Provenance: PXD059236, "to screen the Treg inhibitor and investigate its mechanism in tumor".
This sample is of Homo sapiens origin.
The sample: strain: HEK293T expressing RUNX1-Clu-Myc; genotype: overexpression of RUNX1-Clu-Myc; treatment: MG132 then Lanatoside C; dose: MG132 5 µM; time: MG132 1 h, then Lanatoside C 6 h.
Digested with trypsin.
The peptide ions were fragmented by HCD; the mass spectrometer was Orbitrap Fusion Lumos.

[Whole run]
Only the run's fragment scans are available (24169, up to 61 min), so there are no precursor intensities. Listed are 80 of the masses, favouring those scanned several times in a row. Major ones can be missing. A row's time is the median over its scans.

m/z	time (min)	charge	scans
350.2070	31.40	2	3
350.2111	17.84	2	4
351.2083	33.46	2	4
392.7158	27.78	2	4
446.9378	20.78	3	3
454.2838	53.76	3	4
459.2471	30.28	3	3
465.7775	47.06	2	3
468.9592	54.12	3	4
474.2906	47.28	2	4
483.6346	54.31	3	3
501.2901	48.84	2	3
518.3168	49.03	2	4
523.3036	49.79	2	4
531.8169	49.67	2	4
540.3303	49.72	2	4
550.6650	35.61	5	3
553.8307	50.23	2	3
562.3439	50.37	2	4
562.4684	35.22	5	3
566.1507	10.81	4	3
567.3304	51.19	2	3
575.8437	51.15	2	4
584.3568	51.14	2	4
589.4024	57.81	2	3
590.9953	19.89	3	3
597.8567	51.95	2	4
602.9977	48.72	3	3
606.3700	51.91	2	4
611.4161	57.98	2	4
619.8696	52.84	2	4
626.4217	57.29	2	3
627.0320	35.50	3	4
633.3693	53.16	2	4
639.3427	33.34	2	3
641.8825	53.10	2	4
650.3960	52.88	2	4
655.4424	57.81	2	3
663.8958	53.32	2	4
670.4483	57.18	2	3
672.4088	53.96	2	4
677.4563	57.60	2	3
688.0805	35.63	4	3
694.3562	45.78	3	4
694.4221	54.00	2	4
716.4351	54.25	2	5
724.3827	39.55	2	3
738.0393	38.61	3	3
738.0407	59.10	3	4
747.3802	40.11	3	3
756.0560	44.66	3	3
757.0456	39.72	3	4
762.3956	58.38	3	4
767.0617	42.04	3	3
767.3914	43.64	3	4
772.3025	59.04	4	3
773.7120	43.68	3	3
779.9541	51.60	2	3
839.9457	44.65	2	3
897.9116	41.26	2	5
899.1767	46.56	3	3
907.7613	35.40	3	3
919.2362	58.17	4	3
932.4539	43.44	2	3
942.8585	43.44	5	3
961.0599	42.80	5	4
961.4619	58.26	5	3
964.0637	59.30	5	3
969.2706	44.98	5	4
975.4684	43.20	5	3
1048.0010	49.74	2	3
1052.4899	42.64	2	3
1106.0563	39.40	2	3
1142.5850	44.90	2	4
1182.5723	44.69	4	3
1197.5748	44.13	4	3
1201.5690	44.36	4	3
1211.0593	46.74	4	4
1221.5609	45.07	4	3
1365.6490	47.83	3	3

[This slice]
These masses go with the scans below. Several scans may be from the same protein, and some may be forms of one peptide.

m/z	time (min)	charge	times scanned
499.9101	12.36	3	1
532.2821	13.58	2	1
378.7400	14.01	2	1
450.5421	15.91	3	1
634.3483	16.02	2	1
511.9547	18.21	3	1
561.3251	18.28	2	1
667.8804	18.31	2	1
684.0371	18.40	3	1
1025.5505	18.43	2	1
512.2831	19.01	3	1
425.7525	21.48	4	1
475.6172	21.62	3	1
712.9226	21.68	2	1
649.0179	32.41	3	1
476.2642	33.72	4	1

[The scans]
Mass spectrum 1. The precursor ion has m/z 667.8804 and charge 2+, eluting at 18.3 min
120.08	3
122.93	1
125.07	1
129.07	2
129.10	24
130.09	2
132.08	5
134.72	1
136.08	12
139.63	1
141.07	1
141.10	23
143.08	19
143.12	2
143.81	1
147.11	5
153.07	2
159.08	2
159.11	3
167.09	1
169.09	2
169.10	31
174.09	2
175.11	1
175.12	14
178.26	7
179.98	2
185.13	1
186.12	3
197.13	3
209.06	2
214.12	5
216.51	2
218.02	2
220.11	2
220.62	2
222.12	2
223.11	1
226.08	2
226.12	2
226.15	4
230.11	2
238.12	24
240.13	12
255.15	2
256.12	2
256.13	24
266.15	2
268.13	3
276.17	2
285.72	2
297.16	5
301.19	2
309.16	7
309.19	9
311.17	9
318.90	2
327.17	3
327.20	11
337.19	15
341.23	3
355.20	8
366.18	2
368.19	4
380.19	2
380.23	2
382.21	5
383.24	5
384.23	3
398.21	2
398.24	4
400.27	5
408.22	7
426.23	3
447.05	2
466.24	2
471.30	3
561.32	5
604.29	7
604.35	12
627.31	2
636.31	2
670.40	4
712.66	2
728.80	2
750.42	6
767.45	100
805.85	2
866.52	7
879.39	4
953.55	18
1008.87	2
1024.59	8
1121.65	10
Marked peaks: 175.12 -> y_1 +R | 400.27 -> y_3 +PK | 471.30 -> y_4 +A | 670.40 -> y_6 +AQ | 767.45 -> y_7 +P | 384.23 -> y_7^2+ | 866.52 -> y_8 +V | 953.55 -> y_9 +S | 1024.59 -> y_10 +A | 1121.65 -> y_11 +P | 561.32 -> y_11^2+ | 143.08 -> b_2 +AA | 214.12 -> b_3 +A | 311.17 -> b_4 +P | 382.21 -> b_5 +A | 383.24 -> y_3-NH3 | 750.42 -> y_7-NH3 | 125.07 -> b_2-H2O | 186.12 -> a_3 | 238.12 -> internal-PAS-H2O | 240.13 -> internal-AAP | 256.13 -> internal-PAS | 297.16 -> internal-PAQ | 327.17 -> internal-APAS | 355.20 -> internal-PASV | 368.19 -> internal-PAQA
Top hit: AAAPASVPAQAPKR [high, 99%]

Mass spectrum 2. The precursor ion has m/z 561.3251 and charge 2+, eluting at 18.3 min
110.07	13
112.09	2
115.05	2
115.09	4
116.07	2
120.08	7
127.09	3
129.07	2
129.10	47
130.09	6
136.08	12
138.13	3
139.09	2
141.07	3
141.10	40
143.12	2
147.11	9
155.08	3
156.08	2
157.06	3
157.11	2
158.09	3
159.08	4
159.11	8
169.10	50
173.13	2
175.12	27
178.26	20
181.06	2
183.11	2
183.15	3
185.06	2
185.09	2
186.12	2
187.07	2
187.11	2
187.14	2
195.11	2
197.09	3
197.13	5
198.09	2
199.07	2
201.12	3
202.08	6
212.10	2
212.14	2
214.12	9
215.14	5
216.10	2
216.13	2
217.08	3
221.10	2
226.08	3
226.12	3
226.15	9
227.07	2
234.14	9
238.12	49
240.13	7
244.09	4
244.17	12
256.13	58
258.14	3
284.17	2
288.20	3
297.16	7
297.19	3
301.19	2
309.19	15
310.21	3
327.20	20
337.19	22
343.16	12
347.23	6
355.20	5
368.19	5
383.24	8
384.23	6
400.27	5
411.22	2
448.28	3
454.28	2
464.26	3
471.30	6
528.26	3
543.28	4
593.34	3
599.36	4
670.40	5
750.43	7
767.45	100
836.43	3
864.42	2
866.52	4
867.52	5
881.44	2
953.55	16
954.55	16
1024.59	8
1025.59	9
Compared with scan 1, this peptide measures about 213.11 Da lighter. Shared peaks include that scan's y_3, y_4, y_6, y_7, y_7^2+, y_8, y_9 and y_10. Shifted by that mass: that scan's b_5 to 169.10 (b_2 here).
Marked peaks: 175.12 -> y_1 +R | 400.27 -> y_3 +PK | 471.30 -> y_4 +A | 599.36 -> y_5 +Q | 670.40 -> y_6 +A | 767.45 -> y_7 +P | 384.23 -> y_7^2+ | 866.52 -> y_8 +V | 953.55 -> y_9 +S | 1024.59 -> y_10 +A | 169.10 -> b_2 +PA | 256.13 -> b_3 +S | 355.20 -> b_4 +V | 157.11 -> y_1-H2O | 158.09 -> y_1-NH3 | 383.24 -> y_3-NH3 | 454.28 -> y_4-NH3 | 750.43 -> y_7-NH3 | 238.12 -> b_3-H2O | 337.19 -> b_4-H2O | 141.10 -> a_2 | 327.20 -> a_4 | 141.07 -> internal-AS-H2O | 159.08 -> internal-AS | 159.11 -> internal-SV-CO | 187.11 -> internal-SV | 197.13 -> internal-VP | 226.15 -> internal-PK | 240.13 -> internal-ASV-H2O | 258.14 -> internal-ASV | 297.16 -> internal-PAQ | 297.19 -> internal-APK | 368.19 -> internal-PAQA | 593.34 -> internal-PAQAPK | 112.09 -> immonium R-NH3 | 954.55 -> y_9 13C | 1025.59 -> y_10 13C
Top hit: PASVPAQAPKR [high, 99%]

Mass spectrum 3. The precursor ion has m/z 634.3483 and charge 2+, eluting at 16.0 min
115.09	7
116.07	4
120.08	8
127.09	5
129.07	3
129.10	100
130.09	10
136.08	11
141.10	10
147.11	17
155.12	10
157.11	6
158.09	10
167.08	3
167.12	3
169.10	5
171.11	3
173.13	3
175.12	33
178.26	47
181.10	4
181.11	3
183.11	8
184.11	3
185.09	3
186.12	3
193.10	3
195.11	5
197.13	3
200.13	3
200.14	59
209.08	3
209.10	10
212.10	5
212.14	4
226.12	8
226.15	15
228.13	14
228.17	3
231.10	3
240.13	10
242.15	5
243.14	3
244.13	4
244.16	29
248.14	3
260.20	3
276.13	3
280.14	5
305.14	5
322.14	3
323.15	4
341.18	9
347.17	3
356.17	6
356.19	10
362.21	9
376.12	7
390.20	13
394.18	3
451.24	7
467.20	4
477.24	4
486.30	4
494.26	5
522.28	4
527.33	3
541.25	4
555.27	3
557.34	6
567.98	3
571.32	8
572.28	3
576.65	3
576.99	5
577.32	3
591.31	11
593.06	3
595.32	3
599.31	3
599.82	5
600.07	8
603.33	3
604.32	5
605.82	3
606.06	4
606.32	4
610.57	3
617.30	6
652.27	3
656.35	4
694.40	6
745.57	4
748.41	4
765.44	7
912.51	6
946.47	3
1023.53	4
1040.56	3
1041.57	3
Marked peaks: 147.11 -> y_1 +K | 244.16 -> y_2 +P | 486.30 -> y_4 +NK | 557.34 -> y_5 +A | 694.40 -> y_6 +H | 765.44 -> y_7 +A | 912.51 -> y_8 +F | 1040.56 -> y_9 +Q | 577.32 -> y_10^2+ +I | 228.13 -> b_2 +NI | 356.19 -> b_3 +Q | 129.10 -> y_1-H2O | 130.09 -> y_1-NH3 | 226.15 -> y_2-H2O | 748.41 -> y_7-NH3 | 1023.53 -> y_9-NH3 | 347.17 -> b_6-H2O^2+ | 200.14 -> a_2 | 280.14 -> internal-AHA | 323.15 -> internal-HAN | 356.17 -> internal-FAH | 394.18 -> internal-AHAN | 451.24 -> internal-HANK | 120.08 -> immonium F
Top hit: NIQFAHANKPK [high, 99%]

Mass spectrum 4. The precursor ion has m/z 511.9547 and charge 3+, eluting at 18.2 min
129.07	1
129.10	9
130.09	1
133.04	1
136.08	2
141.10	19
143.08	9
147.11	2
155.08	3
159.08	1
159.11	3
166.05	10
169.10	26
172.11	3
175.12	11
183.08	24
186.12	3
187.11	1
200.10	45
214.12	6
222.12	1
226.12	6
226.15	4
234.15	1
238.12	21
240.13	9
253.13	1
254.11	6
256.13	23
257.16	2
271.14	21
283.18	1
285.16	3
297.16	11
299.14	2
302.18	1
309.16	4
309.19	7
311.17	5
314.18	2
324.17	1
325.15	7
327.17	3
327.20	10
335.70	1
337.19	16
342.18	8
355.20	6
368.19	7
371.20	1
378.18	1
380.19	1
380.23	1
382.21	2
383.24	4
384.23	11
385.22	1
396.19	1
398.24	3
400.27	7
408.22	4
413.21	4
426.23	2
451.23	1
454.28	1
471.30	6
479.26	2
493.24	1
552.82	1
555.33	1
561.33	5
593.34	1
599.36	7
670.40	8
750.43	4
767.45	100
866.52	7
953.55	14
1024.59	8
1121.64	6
Relative to scan 1, this peptide measures about 199.10 Da heavier. The peaks in common include scan 1's y_6, y_7, y_7^2+, y_8, y_9, y_10, y_11 and y_11^2+. Moved by the same mass: that scan's b_2 to 342.18 (b_4 here), b_3 to 413.21 (b_5 here).
Marked peaks: 175.12 -> y_1 +R | 400.27 -> y_3 +PK | 471.30 -> y_4 +A | 599.36 -> y_5 +Q | 670.40 -> y_6 +A | 335.70 -> y_6^2+ | 767.45 -> y_7 +P | 384.23 -> y_7^2+ | 866.52 -> y_8 +V | 953.55 -> y_9 +S | 1024.59 -> y_10 +A | 1121.64 -> y_11 +P | 561.33 -> y_11^2+ | 200.10 -> b_2 +AQ | 271.14 -> b_3 +A | 342.18 -> b_4 +A | 413.21 -> b_5 +A | 383.24 -> y_3-NH3 | 454.28 -> y_4-NH3 | 750.43 -> y_7-NH3 | 183.08 -> b_2-NH3 | 253.13 -> b_3-H2O | 254.11 -> b_3-NH3 | 324.17 -> b_4-H2O | 325.15 -> b_4-NH3 | 396.19 -> b_5-NH3 | 493.24 -> b_6-NH3 | 172.11 -> a_2 | 314.18 -> a_4 | 385.22 -> a_5 | 141.10 -> internal-AP-CO | 143.08 -> internal-AA | 159.08 -> internal-AS | 159.11 -> internal-SV-CO | 169.10 -> internal-AP | 187.11 -> internal-SV | 214.12 -> internal-AAA | 226.15 -> internal-PK | 238.12 -> internal-PAS-H2O | 240.13 -> internal-AAP | 256.13 -> internal-PAS | 297.16 -> internal-PAQ | 311.17 -> internal-AAAP | 327.17 -> internal-APAS | 355.20 -> internal-PASV | 368.19 -> internal-PAQA | 593.34 -> internal-PAQAPK
Top hit: AQAAAPASVPAQAPKR [high, 99%]

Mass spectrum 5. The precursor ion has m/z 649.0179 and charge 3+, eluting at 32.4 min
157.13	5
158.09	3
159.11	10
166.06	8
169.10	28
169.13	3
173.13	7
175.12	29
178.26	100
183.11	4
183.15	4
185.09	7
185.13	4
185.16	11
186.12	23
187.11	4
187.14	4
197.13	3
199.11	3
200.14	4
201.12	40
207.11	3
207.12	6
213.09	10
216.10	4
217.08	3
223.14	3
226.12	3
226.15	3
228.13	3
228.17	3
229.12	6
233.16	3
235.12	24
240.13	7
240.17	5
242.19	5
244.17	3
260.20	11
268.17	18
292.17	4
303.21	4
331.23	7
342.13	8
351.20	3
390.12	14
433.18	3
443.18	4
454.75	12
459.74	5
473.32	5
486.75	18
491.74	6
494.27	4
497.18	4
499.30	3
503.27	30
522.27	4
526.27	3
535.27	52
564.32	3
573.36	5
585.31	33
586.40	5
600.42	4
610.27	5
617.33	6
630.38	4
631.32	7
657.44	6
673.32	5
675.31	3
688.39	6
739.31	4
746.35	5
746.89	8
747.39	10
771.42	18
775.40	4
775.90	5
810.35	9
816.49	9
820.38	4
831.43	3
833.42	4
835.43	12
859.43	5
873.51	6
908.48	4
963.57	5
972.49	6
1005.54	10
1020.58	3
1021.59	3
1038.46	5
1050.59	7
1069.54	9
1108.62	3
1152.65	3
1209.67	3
Marked peaks: 175.12 -> y_1 +R | 473.32 -> y_3 +LK(cam) | 586.40 -> y_4 +L | 657.44 -> y_5 +A | 873.51 -> y_7 +SE | 1020.58 -> y_8 +F | 775.40 -> y_13^2+ | 859.43 -> y_15^2+ +PA | 228.17 -> b_2 +VK | 158.09 -> y_1-NH3 | 775.90 -> y_13^2+ 13C | 1021.59 -> y_8 13C
Top hit: VKPAPDETSFSEALLK(cam)R [very low, 30%]; alternatively VKPAPDE(cam)TSFSEALLKR [very low, 5%]; alternatively anything else [medium, 65%]
The peaks do not settle the modification site.

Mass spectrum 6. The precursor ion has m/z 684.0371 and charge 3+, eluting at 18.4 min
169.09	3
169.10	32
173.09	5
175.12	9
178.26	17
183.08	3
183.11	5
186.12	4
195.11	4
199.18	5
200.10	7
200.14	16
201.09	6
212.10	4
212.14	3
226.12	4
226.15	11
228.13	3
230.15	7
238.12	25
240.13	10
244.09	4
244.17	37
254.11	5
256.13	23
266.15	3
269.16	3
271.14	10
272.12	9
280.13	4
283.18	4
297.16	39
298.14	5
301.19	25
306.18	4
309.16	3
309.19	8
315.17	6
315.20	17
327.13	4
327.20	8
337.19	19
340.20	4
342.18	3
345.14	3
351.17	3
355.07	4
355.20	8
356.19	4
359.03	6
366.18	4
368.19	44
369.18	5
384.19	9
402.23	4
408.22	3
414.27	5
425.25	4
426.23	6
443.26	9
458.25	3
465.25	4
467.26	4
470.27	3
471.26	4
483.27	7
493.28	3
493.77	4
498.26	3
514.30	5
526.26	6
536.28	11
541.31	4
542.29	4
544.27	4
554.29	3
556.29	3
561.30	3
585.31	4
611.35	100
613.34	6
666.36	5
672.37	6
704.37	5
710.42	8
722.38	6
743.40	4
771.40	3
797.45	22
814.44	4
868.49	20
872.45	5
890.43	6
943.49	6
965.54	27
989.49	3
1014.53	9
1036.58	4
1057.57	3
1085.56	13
Marked peaks: 244.17 -> y_2 +PK | 315.20 -> y_3 +A | 443.26 -> y_4 +Q | 514.30 -> y_5 +A | 611.35 -> y_6 +P | 306.18 -> y_6^2+ | 710.42 -> y_7 +V | 797.45 -> y_8 +S | 868.49 -> y_9 +A | 965.54 -> y_10 +P | 483.27 -> y_10^2+ | 1036.58 -> y_11 +A | 200.14 -> b_2 +AK | 315.17 -> b_3 +D | 544.27 -> b_5 +QT | 672.37 -> b_6 +K | 743.40 -> b_7 +A | 872.45 -> b_8 +Q(deam) | 943.49 -> b_9 +A | 1014.53 -> b_10 +A | 1085.56 -> b_11 +A | 226.15 -> y_2-H2O | 425.25 -> y_4-H2O | 426.23 -> y_4-NH3 | 183.11 -> b_2-NH3 | 297.16 -> b_3-H2O | 298.14 -> b_3-NH3 | 526.26 -> b_5-H2O | 1057.57 -> a_11 | 169.10 -> internal-AP | 173.09 -> internal-AQ(deam)-CO | 200.10 -> internal-AQ | 201.09 -> internal-AQ(deam) | 212.14 -> internal-TK-H2O | 230.15 -> internal-TK | 238.12 -> internal-PAS-H2O | 240.13 -> internal-AAP | 244.09 -> internal-DQ | 256.13 -> internal-PAS | 271.14 -> internal-AQA | 272.12 -> internal-AQ(deam)A | 283.18 -> internal-TKA-H2O | 301.19 -> internal-TKA | 327.13 -> internal-DQT-H2O | 345.14 -> internal-DQT | 355.20 -> internal-PASV | 368.19 -> internal-PAQA | 465.25 -> internal-PAQAP
Top hit: AKDQTKAQ(deam)AAAPASVPAQAPK [high, 99%]

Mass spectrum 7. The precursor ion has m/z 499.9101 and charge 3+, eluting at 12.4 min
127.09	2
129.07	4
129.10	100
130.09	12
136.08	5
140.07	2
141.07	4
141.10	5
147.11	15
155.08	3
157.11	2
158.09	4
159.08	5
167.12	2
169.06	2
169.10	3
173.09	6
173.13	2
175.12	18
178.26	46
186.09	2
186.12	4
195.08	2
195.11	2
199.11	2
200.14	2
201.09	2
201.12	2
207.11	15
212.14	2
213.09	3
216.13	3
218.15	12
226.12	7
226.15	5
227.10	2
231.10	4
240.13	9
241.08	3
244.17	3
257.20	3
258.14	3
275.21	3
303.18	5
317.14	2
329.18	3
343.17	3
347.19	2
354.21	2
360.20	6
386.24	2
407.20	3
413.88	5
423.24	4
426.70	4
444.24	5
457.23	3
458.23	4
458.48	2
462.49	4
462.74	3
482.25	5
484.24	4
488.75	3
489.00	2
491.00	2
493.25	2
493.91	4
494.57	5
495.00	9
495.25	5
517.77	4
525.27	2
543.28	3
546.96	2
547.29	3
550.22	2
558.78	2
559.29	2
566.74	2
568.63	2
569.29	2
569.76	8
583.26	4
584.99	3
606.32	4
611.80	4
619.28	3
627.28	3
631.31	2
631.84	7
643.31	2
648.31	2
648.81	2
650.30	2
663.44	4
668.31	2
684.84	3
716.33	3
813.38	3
Marked peaks: 175.12 -> y_1 +R | 360.20 -> y_3 +NA | 619.28 -> y_6 +SGD | 716.33 -> y_7 +P | 813.38 -> y_8 +P | 407.20 -> y_8^2+ | 413.88 -> y_11^3+ +NRR | 684.84 -> y_12^2+ +E | 343.17 -> b_5^2+ | 569.76 -> b_10^2+ | 157.11 -> y_1-H2O | 158.09 -> y_1-NH3 | 611.80 -> y_11-NH3^2+ | 241.08 -> b_2-H2O | 668.31 -> b_5-NH3 | 231.10 -> a_2 | 493.91 -> prec-H2O^3+
Top hit: EENRRPPSGDNAR [fairly high, 90%]

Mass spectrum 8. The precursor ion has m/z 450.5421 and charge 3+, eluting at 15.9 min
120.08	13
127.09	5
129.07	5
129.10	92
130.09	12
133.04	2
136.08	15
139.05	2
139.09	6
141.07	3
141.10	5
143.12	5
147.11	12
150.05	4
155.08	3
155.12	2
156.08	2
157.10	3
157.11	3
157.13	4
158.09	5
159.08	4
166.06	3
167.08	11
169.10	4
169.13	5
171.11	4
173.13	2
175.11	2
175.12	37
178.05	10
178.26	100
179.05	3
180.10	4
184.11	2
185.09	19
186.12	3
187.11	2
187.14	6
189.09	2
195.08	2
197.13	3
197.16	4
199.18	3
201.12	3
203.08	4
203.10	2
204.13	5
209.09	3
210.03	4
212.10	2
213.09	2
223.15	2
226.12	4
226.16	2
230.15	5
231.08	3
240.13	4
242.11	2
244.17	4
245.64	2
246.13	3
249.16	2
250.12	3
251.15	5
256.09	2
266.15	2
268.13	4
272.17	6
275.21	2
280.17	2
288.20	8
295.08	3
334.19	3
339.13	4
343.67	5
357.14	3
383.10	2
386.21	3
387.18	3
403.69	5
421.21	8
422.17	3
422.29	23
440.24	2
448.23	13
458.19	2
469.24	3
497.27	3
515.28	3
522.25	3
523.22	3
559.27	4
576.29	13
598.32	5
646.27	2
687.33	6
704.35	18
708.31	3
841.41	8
Marked peaks: 175.12 -> y_1 +R | 288.20 -> y_2 +I | 448.23 -> y_3 +C(cam) | 576.29 -> y_4 +Q | 704.35 -> y_5 +Q | 841.41 -> y_6 +H | 421.21 -> y_6^2+ | 295.08 -> b_2 +M(ox)M(ox) | 646.27 -> b_5 +TLH | 157.11 -> y_1-H2O | 158.09 -> y_1-NH3 | 559.27 -> y_4-NH3 | 687.33 -> y_5-NH3 | 469.24 -> y_7-NH3^2+ | 231.08 -> b_2-CH4SO | 133.04 -> immonium C(cam)
Top hit: M(ox)M(ox)TLHQQC(cam)IR [high, 99%]

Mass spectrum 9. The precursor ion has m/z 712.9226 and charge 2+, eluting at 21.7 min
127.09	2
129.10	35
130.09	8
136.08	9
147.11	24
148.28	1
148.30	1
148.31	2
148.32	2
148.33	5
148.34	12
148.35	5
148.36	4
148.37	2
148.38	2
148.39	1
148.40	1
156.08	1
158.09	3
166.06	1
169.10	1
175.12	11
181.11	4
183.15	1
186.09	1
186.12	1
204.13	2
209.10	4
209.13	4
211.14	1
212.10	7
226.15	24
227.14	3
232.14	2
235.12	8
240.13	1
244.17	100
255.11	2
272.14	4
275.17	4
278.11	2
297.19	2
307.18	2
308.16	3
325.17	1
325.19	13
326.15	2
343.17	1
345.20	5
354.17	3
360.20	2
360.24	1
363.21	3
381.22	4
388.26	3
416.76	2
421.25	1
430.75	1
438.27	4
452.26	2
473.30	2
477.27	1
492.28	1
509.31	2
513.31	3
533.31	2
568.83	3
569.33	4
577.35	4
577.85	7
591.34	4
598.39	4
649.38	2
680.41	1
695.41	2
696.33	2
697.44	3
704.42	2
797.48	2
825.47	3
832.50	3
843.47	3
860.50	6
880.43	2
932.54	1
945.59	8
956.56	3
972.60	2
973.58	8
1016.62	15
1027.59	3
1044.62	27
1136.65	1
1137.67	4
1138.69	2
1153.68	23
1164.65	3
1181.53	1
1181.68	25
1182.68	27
Marked peaks: 147.11 -> y_1 +K | 244.17 -> y_2 +P | 381.22 -> y_3 +H | 452.26 -> y_4 +A | 513.31 -> b_4 | 697.44 -> b_6 +LA | 860.50 -> b_7 +Y | 430.75 -> b_7^2+ | 973.58 -> b_8 +I | 1044.62 -> b_9 +A | 1181.68 -> b_10 +H | 591.34 -> b_10^2+ | 129.10 -> y_1-H2O | 130.09 -> y_1-NH3 | 226.15 -> y_2-H2O | 227.14 -> y_2-NH3 | 363.21 -> y_3-H2O | 680.41 -> b_6-NH3 | 843.47 -> b_7-NH3 | 956.56 -> b_8-NH3 | 1027.59 -> b_9-NH3 | 1164.65 -> b_10-NH3 | 832.50 -> a_7 | 945.59 -> a_8 | 1016.62 -> a_9 | 1153.68 -> a_10 | 181.11 -> internal-AH-CO | 209.10 -> internal-AH | 235.12 -> internal-HP | 272.14 -> internal-DR | 136.08 -> immonium Y | 1182.68 -> b_10 13C
Top hit: KLDRLAYIAHPK [high, 99%]

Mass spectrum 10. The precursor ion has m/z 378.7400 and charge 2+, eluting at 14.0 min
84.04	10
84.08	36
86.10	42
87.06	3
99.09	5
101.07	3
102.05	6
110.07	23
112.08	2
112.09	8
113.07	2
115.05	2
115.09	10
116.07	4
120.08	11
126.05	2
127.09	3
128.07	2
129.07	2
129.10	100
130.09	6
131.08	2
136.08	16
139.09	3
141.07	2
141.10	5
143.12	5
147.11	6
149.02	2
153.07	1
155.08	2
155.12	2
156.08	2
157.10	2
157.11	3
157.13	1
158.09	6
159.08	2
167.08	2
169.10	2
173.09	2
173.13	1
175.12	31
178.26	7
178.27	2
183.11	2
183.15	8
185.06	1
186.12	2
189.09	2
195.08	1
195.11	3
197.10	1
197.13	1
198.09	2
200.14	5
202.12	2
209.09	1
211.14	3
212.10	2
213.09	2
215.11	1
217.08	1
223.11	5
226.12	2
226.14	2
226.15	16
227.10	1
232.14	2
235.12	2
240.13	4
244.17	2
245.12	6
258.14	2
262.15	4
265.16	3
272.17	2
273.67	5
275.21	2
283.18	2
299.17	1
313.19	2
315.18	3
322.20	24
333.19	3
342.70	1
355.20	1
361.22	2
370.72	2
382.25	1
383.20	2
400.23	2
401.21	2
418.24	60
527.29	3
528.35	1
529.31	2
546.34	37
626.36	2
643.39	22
Marked peaks: 175.12 -> y_1 +R | 262.15 -> y_2 +S | 361.22 -> y_3 +V | 418.24 -> y_4 +G | 546.34 -> y_5 +K | 273.67 -> y_5^2+ | 643.39 -> y_6 +P | 322.20 -> y_6^2+ | 211.14 -> b_2 +IP | 157.11 -> y_1-H2O | 158.09 -> y_1-NH3 | 245.12 -> y_2-NH3 | 400.23 -> y_4-H2O | 401.21 -> y_4-NH3 | 529.31 -> y_5-NH3 | 265.16 -> y_5-NH3^2+ | 626.36 -> y_6-NH3 | 313.19 -> y_6-H2O^2+ | 183.15 -> a_2 | 283.18 -> internal-PKG | 382.25 -> internal-PKGV | 84.08 -> immonium K-NH3 | 86.10 -> immonium L/I | 112.09 -> immonium R-NH3
Top hit: IPKGVSR [high, 98%]

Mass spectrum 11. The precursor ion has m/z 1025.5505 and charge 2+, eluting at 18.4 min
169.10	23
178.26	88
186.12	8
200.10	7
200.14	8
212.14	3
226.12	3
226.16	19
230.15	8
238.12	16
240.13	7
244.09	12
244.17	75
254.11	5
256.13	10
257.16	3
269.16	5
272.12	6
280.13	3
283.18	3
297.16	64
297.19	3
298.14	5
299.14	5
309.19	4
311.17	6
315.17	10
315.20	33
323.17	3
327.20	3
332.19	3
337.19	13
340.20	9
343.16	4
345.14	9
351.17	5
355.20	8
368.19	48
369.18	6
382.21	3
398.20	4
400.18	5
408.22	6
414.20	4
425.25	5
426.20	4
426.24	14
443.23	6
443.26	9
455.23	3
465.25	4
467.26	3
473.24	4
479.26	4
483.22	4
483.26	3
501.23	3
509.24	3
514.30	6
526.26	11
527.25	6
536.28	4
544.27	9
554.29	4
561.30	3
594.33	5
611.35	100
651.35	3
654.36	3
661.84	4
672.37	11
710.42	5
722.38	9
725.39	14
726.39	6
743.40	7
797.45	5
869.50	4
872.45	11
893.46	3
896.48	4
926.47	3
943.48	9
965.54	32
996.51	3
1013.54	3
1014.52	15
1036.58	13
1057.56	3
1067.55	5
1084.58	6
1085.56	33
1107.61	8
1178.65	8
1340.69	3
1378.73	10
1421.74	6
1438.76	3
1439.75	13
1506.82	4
Same neutral mass as scan 6, in a different charge state and at about the same time. Shared peaks include scan 6's y_3, y_4, y_5, y_6, y_7, y_8, y_10 and y_11.
Marked peaks: 244.17 -> y_2 +PK | 315.20 -> y_3 +A | 443.26 -> y_4 +Q | 514.30 -> y_5 +A | 611.35 -> y_6 +P | 710.42 -> y_7 +V | 797.45 -> y_8 +S | 965.54 -> y_10 +PA | 1036.58 -> y_11 +A | 1107.61 -> y_12 +A | 1178.65 -> y_13 +A | 654.36 -> y_14^2+ +Q(deam) | 1378.73 -> y_15 +A | 1506.82 -> y_16 +K | 200.14 -> b_2 +AK | 315.17 -> b_3 +D | 443.23 -> b_4 +Q | 544.27 -> b_5 +T | 672.37 -> b_6 +K | 743.40 -> b_7 +A | 872.45 -> b_8 +Q(deam) | 943.48 -> b_9 +A | 1014.52 -> b_10 +A | 1085.56 -> b_11 +A | 1340.69 -> b_14 +PAS | 1439.75 -> b_15 +V | 226.16 -> y_2-H2O | 297.19 -> y_3-H2O | 425.25 -> y_4-H2O | 426.24 -> y_4-NH3 | 594.33 -> y_6-NH3 | 297.16 -> b_3-H2O | 298.14 -> b_3-NH3 | 426.20 -> b_4-NH3 | 526.26 -> b_5-H2O | 527.25 -> b_5-NH3 | 725.39 -> b_7-H2O | 996.51 -> b_10-H2O | 1067.55 -> b_11-H2O | 661.84 -> b_14-H2O^2+ | 1421.74 -> b_15-H2O | 1057.56 -> a_11 | 169.10 -> internal-AP | 200.10 -> internal-AQ | 212.14 -> internal-TK-H2O | 230.15 -> internal-TK | 238.12 -> internal-PAS-H2O | 240.13 -> internal-AAP | 244.09 -> internal-DQ | 256.13 -> internal-PAS | 272.12 -> internal-AQ(deam)A | 311.17 -> internal-AAAP | 343.16 -> internal-AQ(deam)AA | 345.14 -> internal-DQT | 355.20 -> internal-PASV | 368.19 -> internal-PAQA | 465.25 -> internal-PAQAP | 473.24 -> internal-KDQT
Top hit: AKDQTKAQ(deam)AAAPASVPAQAPK [high, 99%]

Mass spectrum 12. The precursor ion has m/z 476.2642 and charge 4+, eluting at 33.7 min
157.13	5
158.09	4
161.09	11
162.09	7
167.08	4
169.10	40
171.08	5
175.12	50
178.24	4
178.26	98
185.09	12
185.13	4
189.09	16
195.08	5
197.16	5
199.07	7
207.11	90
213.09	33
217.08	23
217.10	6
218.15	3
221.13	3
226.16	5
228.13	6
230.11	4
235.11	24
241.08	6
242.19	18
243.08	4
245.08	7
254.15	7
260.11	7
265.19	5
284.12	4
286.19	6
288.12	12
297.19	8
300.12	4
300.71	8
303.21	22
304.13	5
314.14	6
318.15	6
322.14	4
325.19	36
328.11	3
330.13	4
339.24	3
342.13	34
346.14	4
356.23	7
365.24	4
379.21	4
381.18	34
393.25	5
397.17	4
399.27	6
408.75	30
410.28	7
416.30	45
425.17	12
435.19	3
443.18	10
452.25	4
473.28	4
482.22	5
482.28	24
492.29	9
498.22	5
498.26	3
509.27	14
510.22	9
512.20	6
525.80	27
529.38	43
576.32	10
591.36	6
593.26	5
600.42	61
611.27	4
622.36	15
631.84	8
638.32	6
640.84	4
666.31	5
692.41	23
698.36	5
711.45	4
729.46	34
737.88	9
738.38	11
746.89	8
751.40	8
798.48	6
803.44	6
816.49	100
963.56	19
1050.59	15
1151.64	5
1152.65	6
Marked peaks: 175.12 -> y_1 +R | 303.21 -> y_2 +K | 416.30 -> y_3 +L | 529.38 -> y_4 +L | 265.19 -> y_4^2+ | 600.42 -> y_5 +A | 300.71 -> y_5^2+ | 729.46 -> y_6 +E | 365.24 -> y_6^2+ | 816.49 -> y_7 +S | 408.75 -> y_7^2+ | 963.56 -> y_8 +F | 482.28 -> y_8^2+ | 1050.59 -> y_9 +S | 525.80 -> y_9^2+ | 1151.64 -> y_10 +T | 576.32 -> y_10^2+ | 640.84 -> y_11^2+ +E | 698.36 -> y_12^2+ +D | 746.89 -> y_13^2+ +P | 498.26 -> y_13^3+ | 242.19 -> b_2 +VK(me) | 339.24 -> b_3 +P | 410.28 -> b_4 +A | 622.36 -> b_6 +PD | 751.40 -> b_7 +E | 158.09 -> y_1-NH3 | 286.19 -> y_2-NH3 | 399.27 -> y_3-NH3 | 711.45 -> y_6-H2O | 356.23 -> y_6-H2O^2+ | 798.48 -> y_7-H2O | 473.28 -> y_8-H2O^2+ | 631.84 -> y_11-H2O^2+ | 737.88 -> y_13-H2O^2+ | 393.25 -> b_4-NH3 | 157.13 -> internal-AL-CO | 161.09 -> internal-TS-CO | 169.10 -> internal-PA | 171.08 -> internal-TS-H2O | 185.09 -> internal-PD-CO | 185.13 -> internal-AL | 189.09 -> internal-TS | 199.07 -> internal-SE-H2O | 207.11 -> internal-SF-CO | 213.09 -> internal-PD | 217.08 -> internal-SE | 217.10 -> internal-SF-H2O | 235.11 -> internal-SF | 245.08 -> internal-DE | 284.12 -> internal-APD | 288.12 -> internal-SEA | 304.13 -> internal-SFS-H2O | 322.14 -> internal-SFS | 342.13 -> internal-PDE | 381.18 -> internal-PAPD | 435.19 -> internal-FSEA | 443.18 -> internal-PDET | 510.22 -> internal-PAPDE | 611.27 -> internal-PAPDET | 738.38 -> y_13-H2O^2+ 13C | 1152.65 -> y_10 13C
Top hit: VK(me)PAPDETSFSEALLKR [fairly high, 90%]

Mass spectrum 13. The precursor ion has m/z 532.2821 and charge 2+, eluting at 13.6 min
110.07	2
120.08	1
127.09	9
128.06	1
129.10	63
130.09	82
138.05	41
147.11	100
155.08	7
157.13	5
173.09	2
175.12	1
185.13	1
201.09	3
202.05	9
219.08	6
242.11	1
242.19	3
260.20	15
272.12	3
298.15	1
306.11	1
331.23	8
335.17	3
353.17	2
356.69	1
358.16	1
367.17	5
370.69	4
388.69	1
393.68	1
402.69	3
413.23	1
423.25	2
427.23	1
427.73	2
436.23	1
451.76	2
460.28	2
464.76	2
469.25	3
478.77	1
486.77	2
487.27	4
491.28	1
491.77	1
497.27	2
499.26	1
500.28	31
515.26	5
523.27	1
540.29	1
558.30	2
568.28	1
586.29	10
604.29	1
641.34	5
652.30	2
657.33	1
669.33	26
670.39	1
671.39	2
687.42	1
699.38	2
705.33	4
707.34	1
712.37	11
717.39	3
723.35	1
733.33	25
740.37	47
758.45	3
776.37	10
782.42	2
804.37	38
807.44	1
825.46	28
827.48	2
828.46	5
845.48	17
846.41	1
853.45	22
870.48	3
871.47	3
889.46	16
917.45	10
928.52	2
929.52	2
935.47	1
Marked peaks: 147.11 -> y_1 +K | 260.20 -> y_2 +I | 331.23 -> y_3 +A | 460.28 -> y_4 +E | 687.42 -> y_6 +RA | 758.45 -> y_7 +A | 845.48 -> y_8 +S | 423.25 -> y_8^2+ | 219.08 -> b_2 +AM(ox) | 306.11 -> b_3 +S | 604.29 -> b_6 +ARA | 733.33 -> b_7 +E | 367.17 -> b_7^2+ | 804.37 -> b_8 +A | 402.69 -> b_8^2+ | 917.45 -> b_9 +I | 129.10 -> y_1-H2O | 130.09 -> y_1-NH3 | 242.19 -> y_2-H2O | 670.39 -> y_6-NH3 | 827.48 -> y_8-H2O | 828.46 -> y_8-NH3 | 928.52 -> y_9-CH4SO | 155.08 -> b_2-CH4SO | 242.11 -> b_3-CH4SO | 469.25 -> b_5-CH4SO | 540.29 -> b_6-CH4SO | 669.33 -> b_7-CH4SO | 358.16 -> b_7-H2O^2+ | 740.37 -> b_8-CH4SO | 393.68 -> b_8-H2O^2+ | 853.45 -> b_9-CH4SO | 705.33 -> a_7 | 776.37 -> a_8 | 889.46 -> a_9 | 500.28 -> prec-CH4SO^2+ | 157.13 -> internal-AI-CO | 173.09 -> internal-AE-CO | 185.13 -> internal-AI | 201.09 -> internal-AE | 272.12 -> internal-AEA | 929.52 -> y_9-CH4SO 13C
Top hit: AM(ox)SARAEAIK [high, 99%]

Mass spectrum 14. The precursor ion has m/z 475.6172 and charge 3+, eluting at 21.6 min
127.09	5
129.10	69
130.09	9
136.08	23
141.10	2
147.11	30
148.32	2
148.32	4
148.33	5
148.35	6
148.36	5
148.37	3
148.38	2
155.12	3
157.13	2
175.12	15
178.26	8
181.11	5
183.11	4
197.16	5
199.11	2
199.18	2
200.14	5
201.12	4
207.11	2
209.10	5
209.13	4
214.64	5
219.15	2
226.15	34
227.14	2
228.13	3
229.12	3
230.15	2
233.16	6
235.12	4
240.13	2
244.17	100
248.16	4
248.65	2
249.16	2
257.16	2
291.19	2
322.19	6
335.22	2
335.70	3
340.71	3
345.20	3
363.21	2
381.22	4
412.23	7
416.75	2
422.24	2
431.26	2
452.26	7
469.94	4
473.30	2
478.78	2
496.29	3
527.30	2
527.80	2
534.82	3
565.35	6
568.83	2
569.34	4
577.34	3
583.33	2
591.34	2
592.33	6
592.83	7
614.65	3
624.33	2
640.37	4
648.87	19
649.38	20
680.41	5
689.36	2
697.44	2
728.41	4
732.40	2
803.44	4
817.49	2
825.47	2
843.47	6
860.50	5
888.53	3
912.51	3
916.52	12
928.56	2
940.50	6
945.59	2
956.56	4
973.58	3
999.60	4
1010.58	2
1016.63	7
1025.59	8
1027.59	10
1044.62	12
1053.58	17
Same neutral mass as scan 9, in a different charge state and at about the same time. Recurring here: scan 9's b_7, b_8, b_9, b_10^2+, y_1, y_2, y_3 and y_4.
Marked peaks: 147.11 -> y_1 +K | 244.17 -> y_2 +P | 381.22 -> y_3 +H | 452.26 -> y_4 +A | 565.35 -> y_5 +I | 728.41 -> y_6 +Y | 534.82 -> y_9^2+ +RLA | 592.33 -> y_10^2+ +D | 648.87 -> y_11^2+ +L | 257.16 -> b_4^2+ | 697.44 -> b_6 +LA | 860.50 -> b_7 +Y | 973.58 -> b_8 +I | 1044.62 -> b_9 +A | 591.34 -> b_10^2+ +H | 129.10 -> y_1-H2O | 130.09 -> y_1-NH3 | 226.15 -> y_2-H2O | 227.14 -> y_2-NH3 | 363.21 -> y_3-H2O | 583.33 -> y_10-H2O^2+ | 496.29 -> b_4-NH3 | 248.65 -> b_4-NH3^2+ | 680.41 -> b_6-NH3 | 340.71 -> b_6-NH3^2+ | 843.47 -> b_7-NH3 | 422.24 -> b_7-NH3^2+ | 956.56 -> b_8-NH3 | 478.78 -> b_8-NH3^2+ | 1027.59 -> b_9-NH3 | 945.59 -> a_8 | 1016.63 -> a_9 | 469.94 -> prec-NH3^3+ | 181.11 -> internal-AH-CO | 201.12 -> internal-LD-CO | 209.10 -> internal-AH | 229.12 -> internal-LD | 235.12 -> internal-HP | 322.19 -> internal-IAH | 136.08 -> immonium Y | 592.83 -> y_10^2+ 13C | 649.38 -> y_11^2+ 13C
Top hit: KLDRLAYIAHPK [high, 99%]

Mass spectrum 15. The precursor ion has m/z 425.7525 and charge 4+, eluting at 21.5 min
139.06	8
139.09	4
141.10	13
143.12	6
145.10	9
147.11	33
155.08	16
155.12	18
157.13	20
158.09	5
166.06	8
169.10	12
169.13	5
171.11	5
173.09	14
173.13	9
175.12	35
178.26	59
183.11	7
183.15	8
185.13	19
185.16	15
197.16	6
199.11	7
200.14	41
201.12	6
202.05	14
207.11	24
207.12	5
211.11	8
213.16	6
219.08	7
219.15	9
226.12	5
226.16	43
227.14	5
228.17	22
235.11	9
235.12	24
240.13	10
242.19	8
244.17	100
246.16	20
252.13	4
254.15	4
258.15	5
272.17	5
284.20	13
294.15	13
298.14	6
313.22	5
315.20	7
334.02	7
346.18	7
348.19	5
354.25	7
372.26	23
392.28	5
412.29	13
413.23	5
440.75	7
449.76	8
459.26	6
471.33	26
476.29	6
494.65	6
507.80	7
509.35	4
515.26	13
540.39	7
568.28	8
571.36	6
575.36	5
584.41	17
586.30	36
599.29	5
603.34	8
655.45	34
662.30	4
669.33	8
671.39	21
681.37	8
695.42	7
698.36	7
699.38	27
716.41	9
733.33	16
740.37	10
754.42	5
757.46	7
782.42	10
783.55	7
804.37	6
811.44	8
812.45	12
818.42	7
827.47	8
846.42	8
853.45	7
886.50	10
Relative to scan 13, the neutral mass is about 636.43 Da heavier. Shared peaks include that scan's b_2, b_7, b_8 and y_1.
Marked peaks: 147.11 -> y_1 +K | 244.17 -> y_2 +P | 372.26 -> y_3 +K | 471.33 -> y_4 +V | 584.41 -> y_5 +L | 655.45 -> y_6 +A | 783.55 -> y_7 +K | 392.28 -> y_7^2+ | 494.65 -> y_14^3+ | 219.08 -> b_2 +AM(ox) | 733.33 -> b_7 | 804.37 -> b_8 +A | 226.16 -> y_2-H2O | 227.14 -> y_2-NH3 | 354.25 -> y_3-H2O | 284.20 -> y_5-NH3^2+ | 155.08 -> b_2-CH4SO | 669.33 -> b_7-CH4SO | 740.37 -> b_8-CH4SO | 853.45 -> b_9-CH4SO | 313.22 -> internal-AIK | 412.29 -> internal-KALV
Top hit: AM(ox)SARAEAIKALVKPK [high, 99%]

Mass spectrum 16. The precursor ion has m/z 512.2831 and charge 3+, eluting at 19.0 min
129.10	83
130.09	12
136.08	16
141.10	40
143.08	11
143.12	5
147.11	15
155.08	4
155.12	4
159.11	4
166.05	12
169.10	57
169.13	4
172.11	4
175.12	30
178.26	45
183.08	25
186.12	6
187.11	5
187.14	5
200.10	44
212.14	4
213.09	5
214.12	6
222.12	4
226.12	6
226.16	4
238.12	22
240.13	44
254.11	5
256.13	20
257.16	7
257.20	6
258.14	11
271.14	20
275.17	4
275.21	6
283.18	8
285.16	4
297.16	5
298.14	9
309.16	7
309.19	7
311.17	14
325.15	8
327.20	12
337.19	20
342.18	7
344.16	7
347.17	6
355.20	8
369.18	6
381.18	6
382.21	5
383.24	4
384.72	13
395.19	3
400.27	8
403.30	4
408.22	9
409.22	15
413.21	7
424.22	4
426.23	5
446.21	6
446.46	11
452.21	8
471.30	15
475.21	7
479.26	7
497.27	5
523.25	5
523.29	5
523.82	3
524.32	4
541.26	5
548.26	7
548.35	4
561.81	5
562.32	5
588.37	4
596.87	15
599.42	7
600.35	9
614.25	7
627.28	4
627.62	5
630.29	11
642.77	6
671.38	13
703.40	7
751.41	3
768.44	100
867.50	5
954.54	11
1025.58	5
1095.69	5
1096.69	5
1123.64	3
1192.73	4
Relative to scan 4, the neutral mass is about 0.99 Da heavier. Shared peaks include that scan's b_2, b_3, b_4, b_5, y_1, y_3 and y_4. Shifted by that mass, divided by the ion's charge: scan 4's y_5 to 600.35, y_6 to 671.38, y_7 to 768.44, y_7^2+ to 384.72, y_8 to 867.50.
Marked peaks: 175.12 -> y_1 +R | 400.27 -> y_3 +PK | 471.30 -> y_4 +A | 600.35 -> y_5 +Q(deam) | 671.38 -> y_6 +A | 768.44 -> y_7 +P | 384.72 -> y_7^2+ | 867.50 -> y_8 +V | 954.54 -> y_9 +S | 1025.58 -> y_10 +A | 561.81 -> y_11^2+ +P | 200.10 -> b_2 +AQ | 271.14 -> b_3 +A | 342.18 -> b_4 +A | 413.21 -> b_5 +A | 383.24 -> y_3-NH3 | 751.41 -> y_7-NH3 | 183.08 -> b_2-NH3 | 254.11 -> b_3-NH3 | 325.15 -> b_4-NH3 | 172.11 -> a_2 | 214.12 -> internal-AAA | 238.12 -> internal-PAS-H2O | 240.13 -> internal-AAP | 256.13 -> internal-PAS | 258.14 -> internal-ASV | 298.14 -> internal-PAQ(deam) | 311.17 -> internal-AAAP | 355.20 -> internal-PASV | 369.18 -> internal-PAQ(deam)A | 426.23 -> internal-Q(deam)APK | 523.29 -> internal-PASVPA | 562.32 -> y_11^2+ 13C
Top hit: AQAAAPASVPAQ(deam)APKR [high, 99%]

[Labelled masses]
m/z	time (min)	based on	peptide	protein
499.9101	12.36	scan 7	EENRRPPSGDNAR	ELOA
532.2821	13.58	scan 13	AM(ox)SARAEAIK	RPL29
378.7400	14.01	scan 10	IPKGVSR	RPL29
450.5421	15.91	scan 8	M(ox)M(ox)TLHQQC(cam)IR	ELOA
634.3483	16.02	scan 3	NIQFAHANKPK	ELOA
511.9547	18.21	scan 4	AQAAAPASVPAQAPKR	RPL29
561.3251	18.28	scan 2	PASVPAQAPKR	RPL29
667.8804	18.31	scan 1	AAAPASVPAQAPKR	RPL29
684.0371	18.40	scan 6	AKDQTKAQ(deam)AAAPASVPAQAPK	RPL29
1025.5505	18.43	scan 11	AKDQTKAQ(deam)AAAPASVPAQAPK	RPL29
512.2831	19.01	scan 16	AQAAAPASVPAQ(deam)APKR	RPL29
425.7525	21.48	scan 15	AM(ox)SARAEAIKALVKPK	RPL29
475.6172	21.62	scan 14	KLDRLAYIAHPK	RPL29
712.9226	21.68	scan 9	KLDRLAYIAHPK	RPL29
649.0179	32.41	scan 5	VKPAPDETSFSEALLK(cam)R (only a guess)	ILF2, if the peptide is right
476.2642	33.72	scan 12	VK(me)PAPDETSFSEALLKR	ILF2

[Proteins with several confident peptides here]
- Scans 1, 2, 4, 6, 9, 10, 11, 13, 14, 15 and 16: 8 peptides of Large ribosomal subunit protein eL29 (RPL29, P47914). These scans cover residues 64-79, 85-103 and 129-150 of its 159 residues.
- Scans 3, 7 and 8: 3 peptides of Elongin-A (ELOA, Q14241). These scans cover residues 278-290, 548-557 and 647-657 of its 772 residues.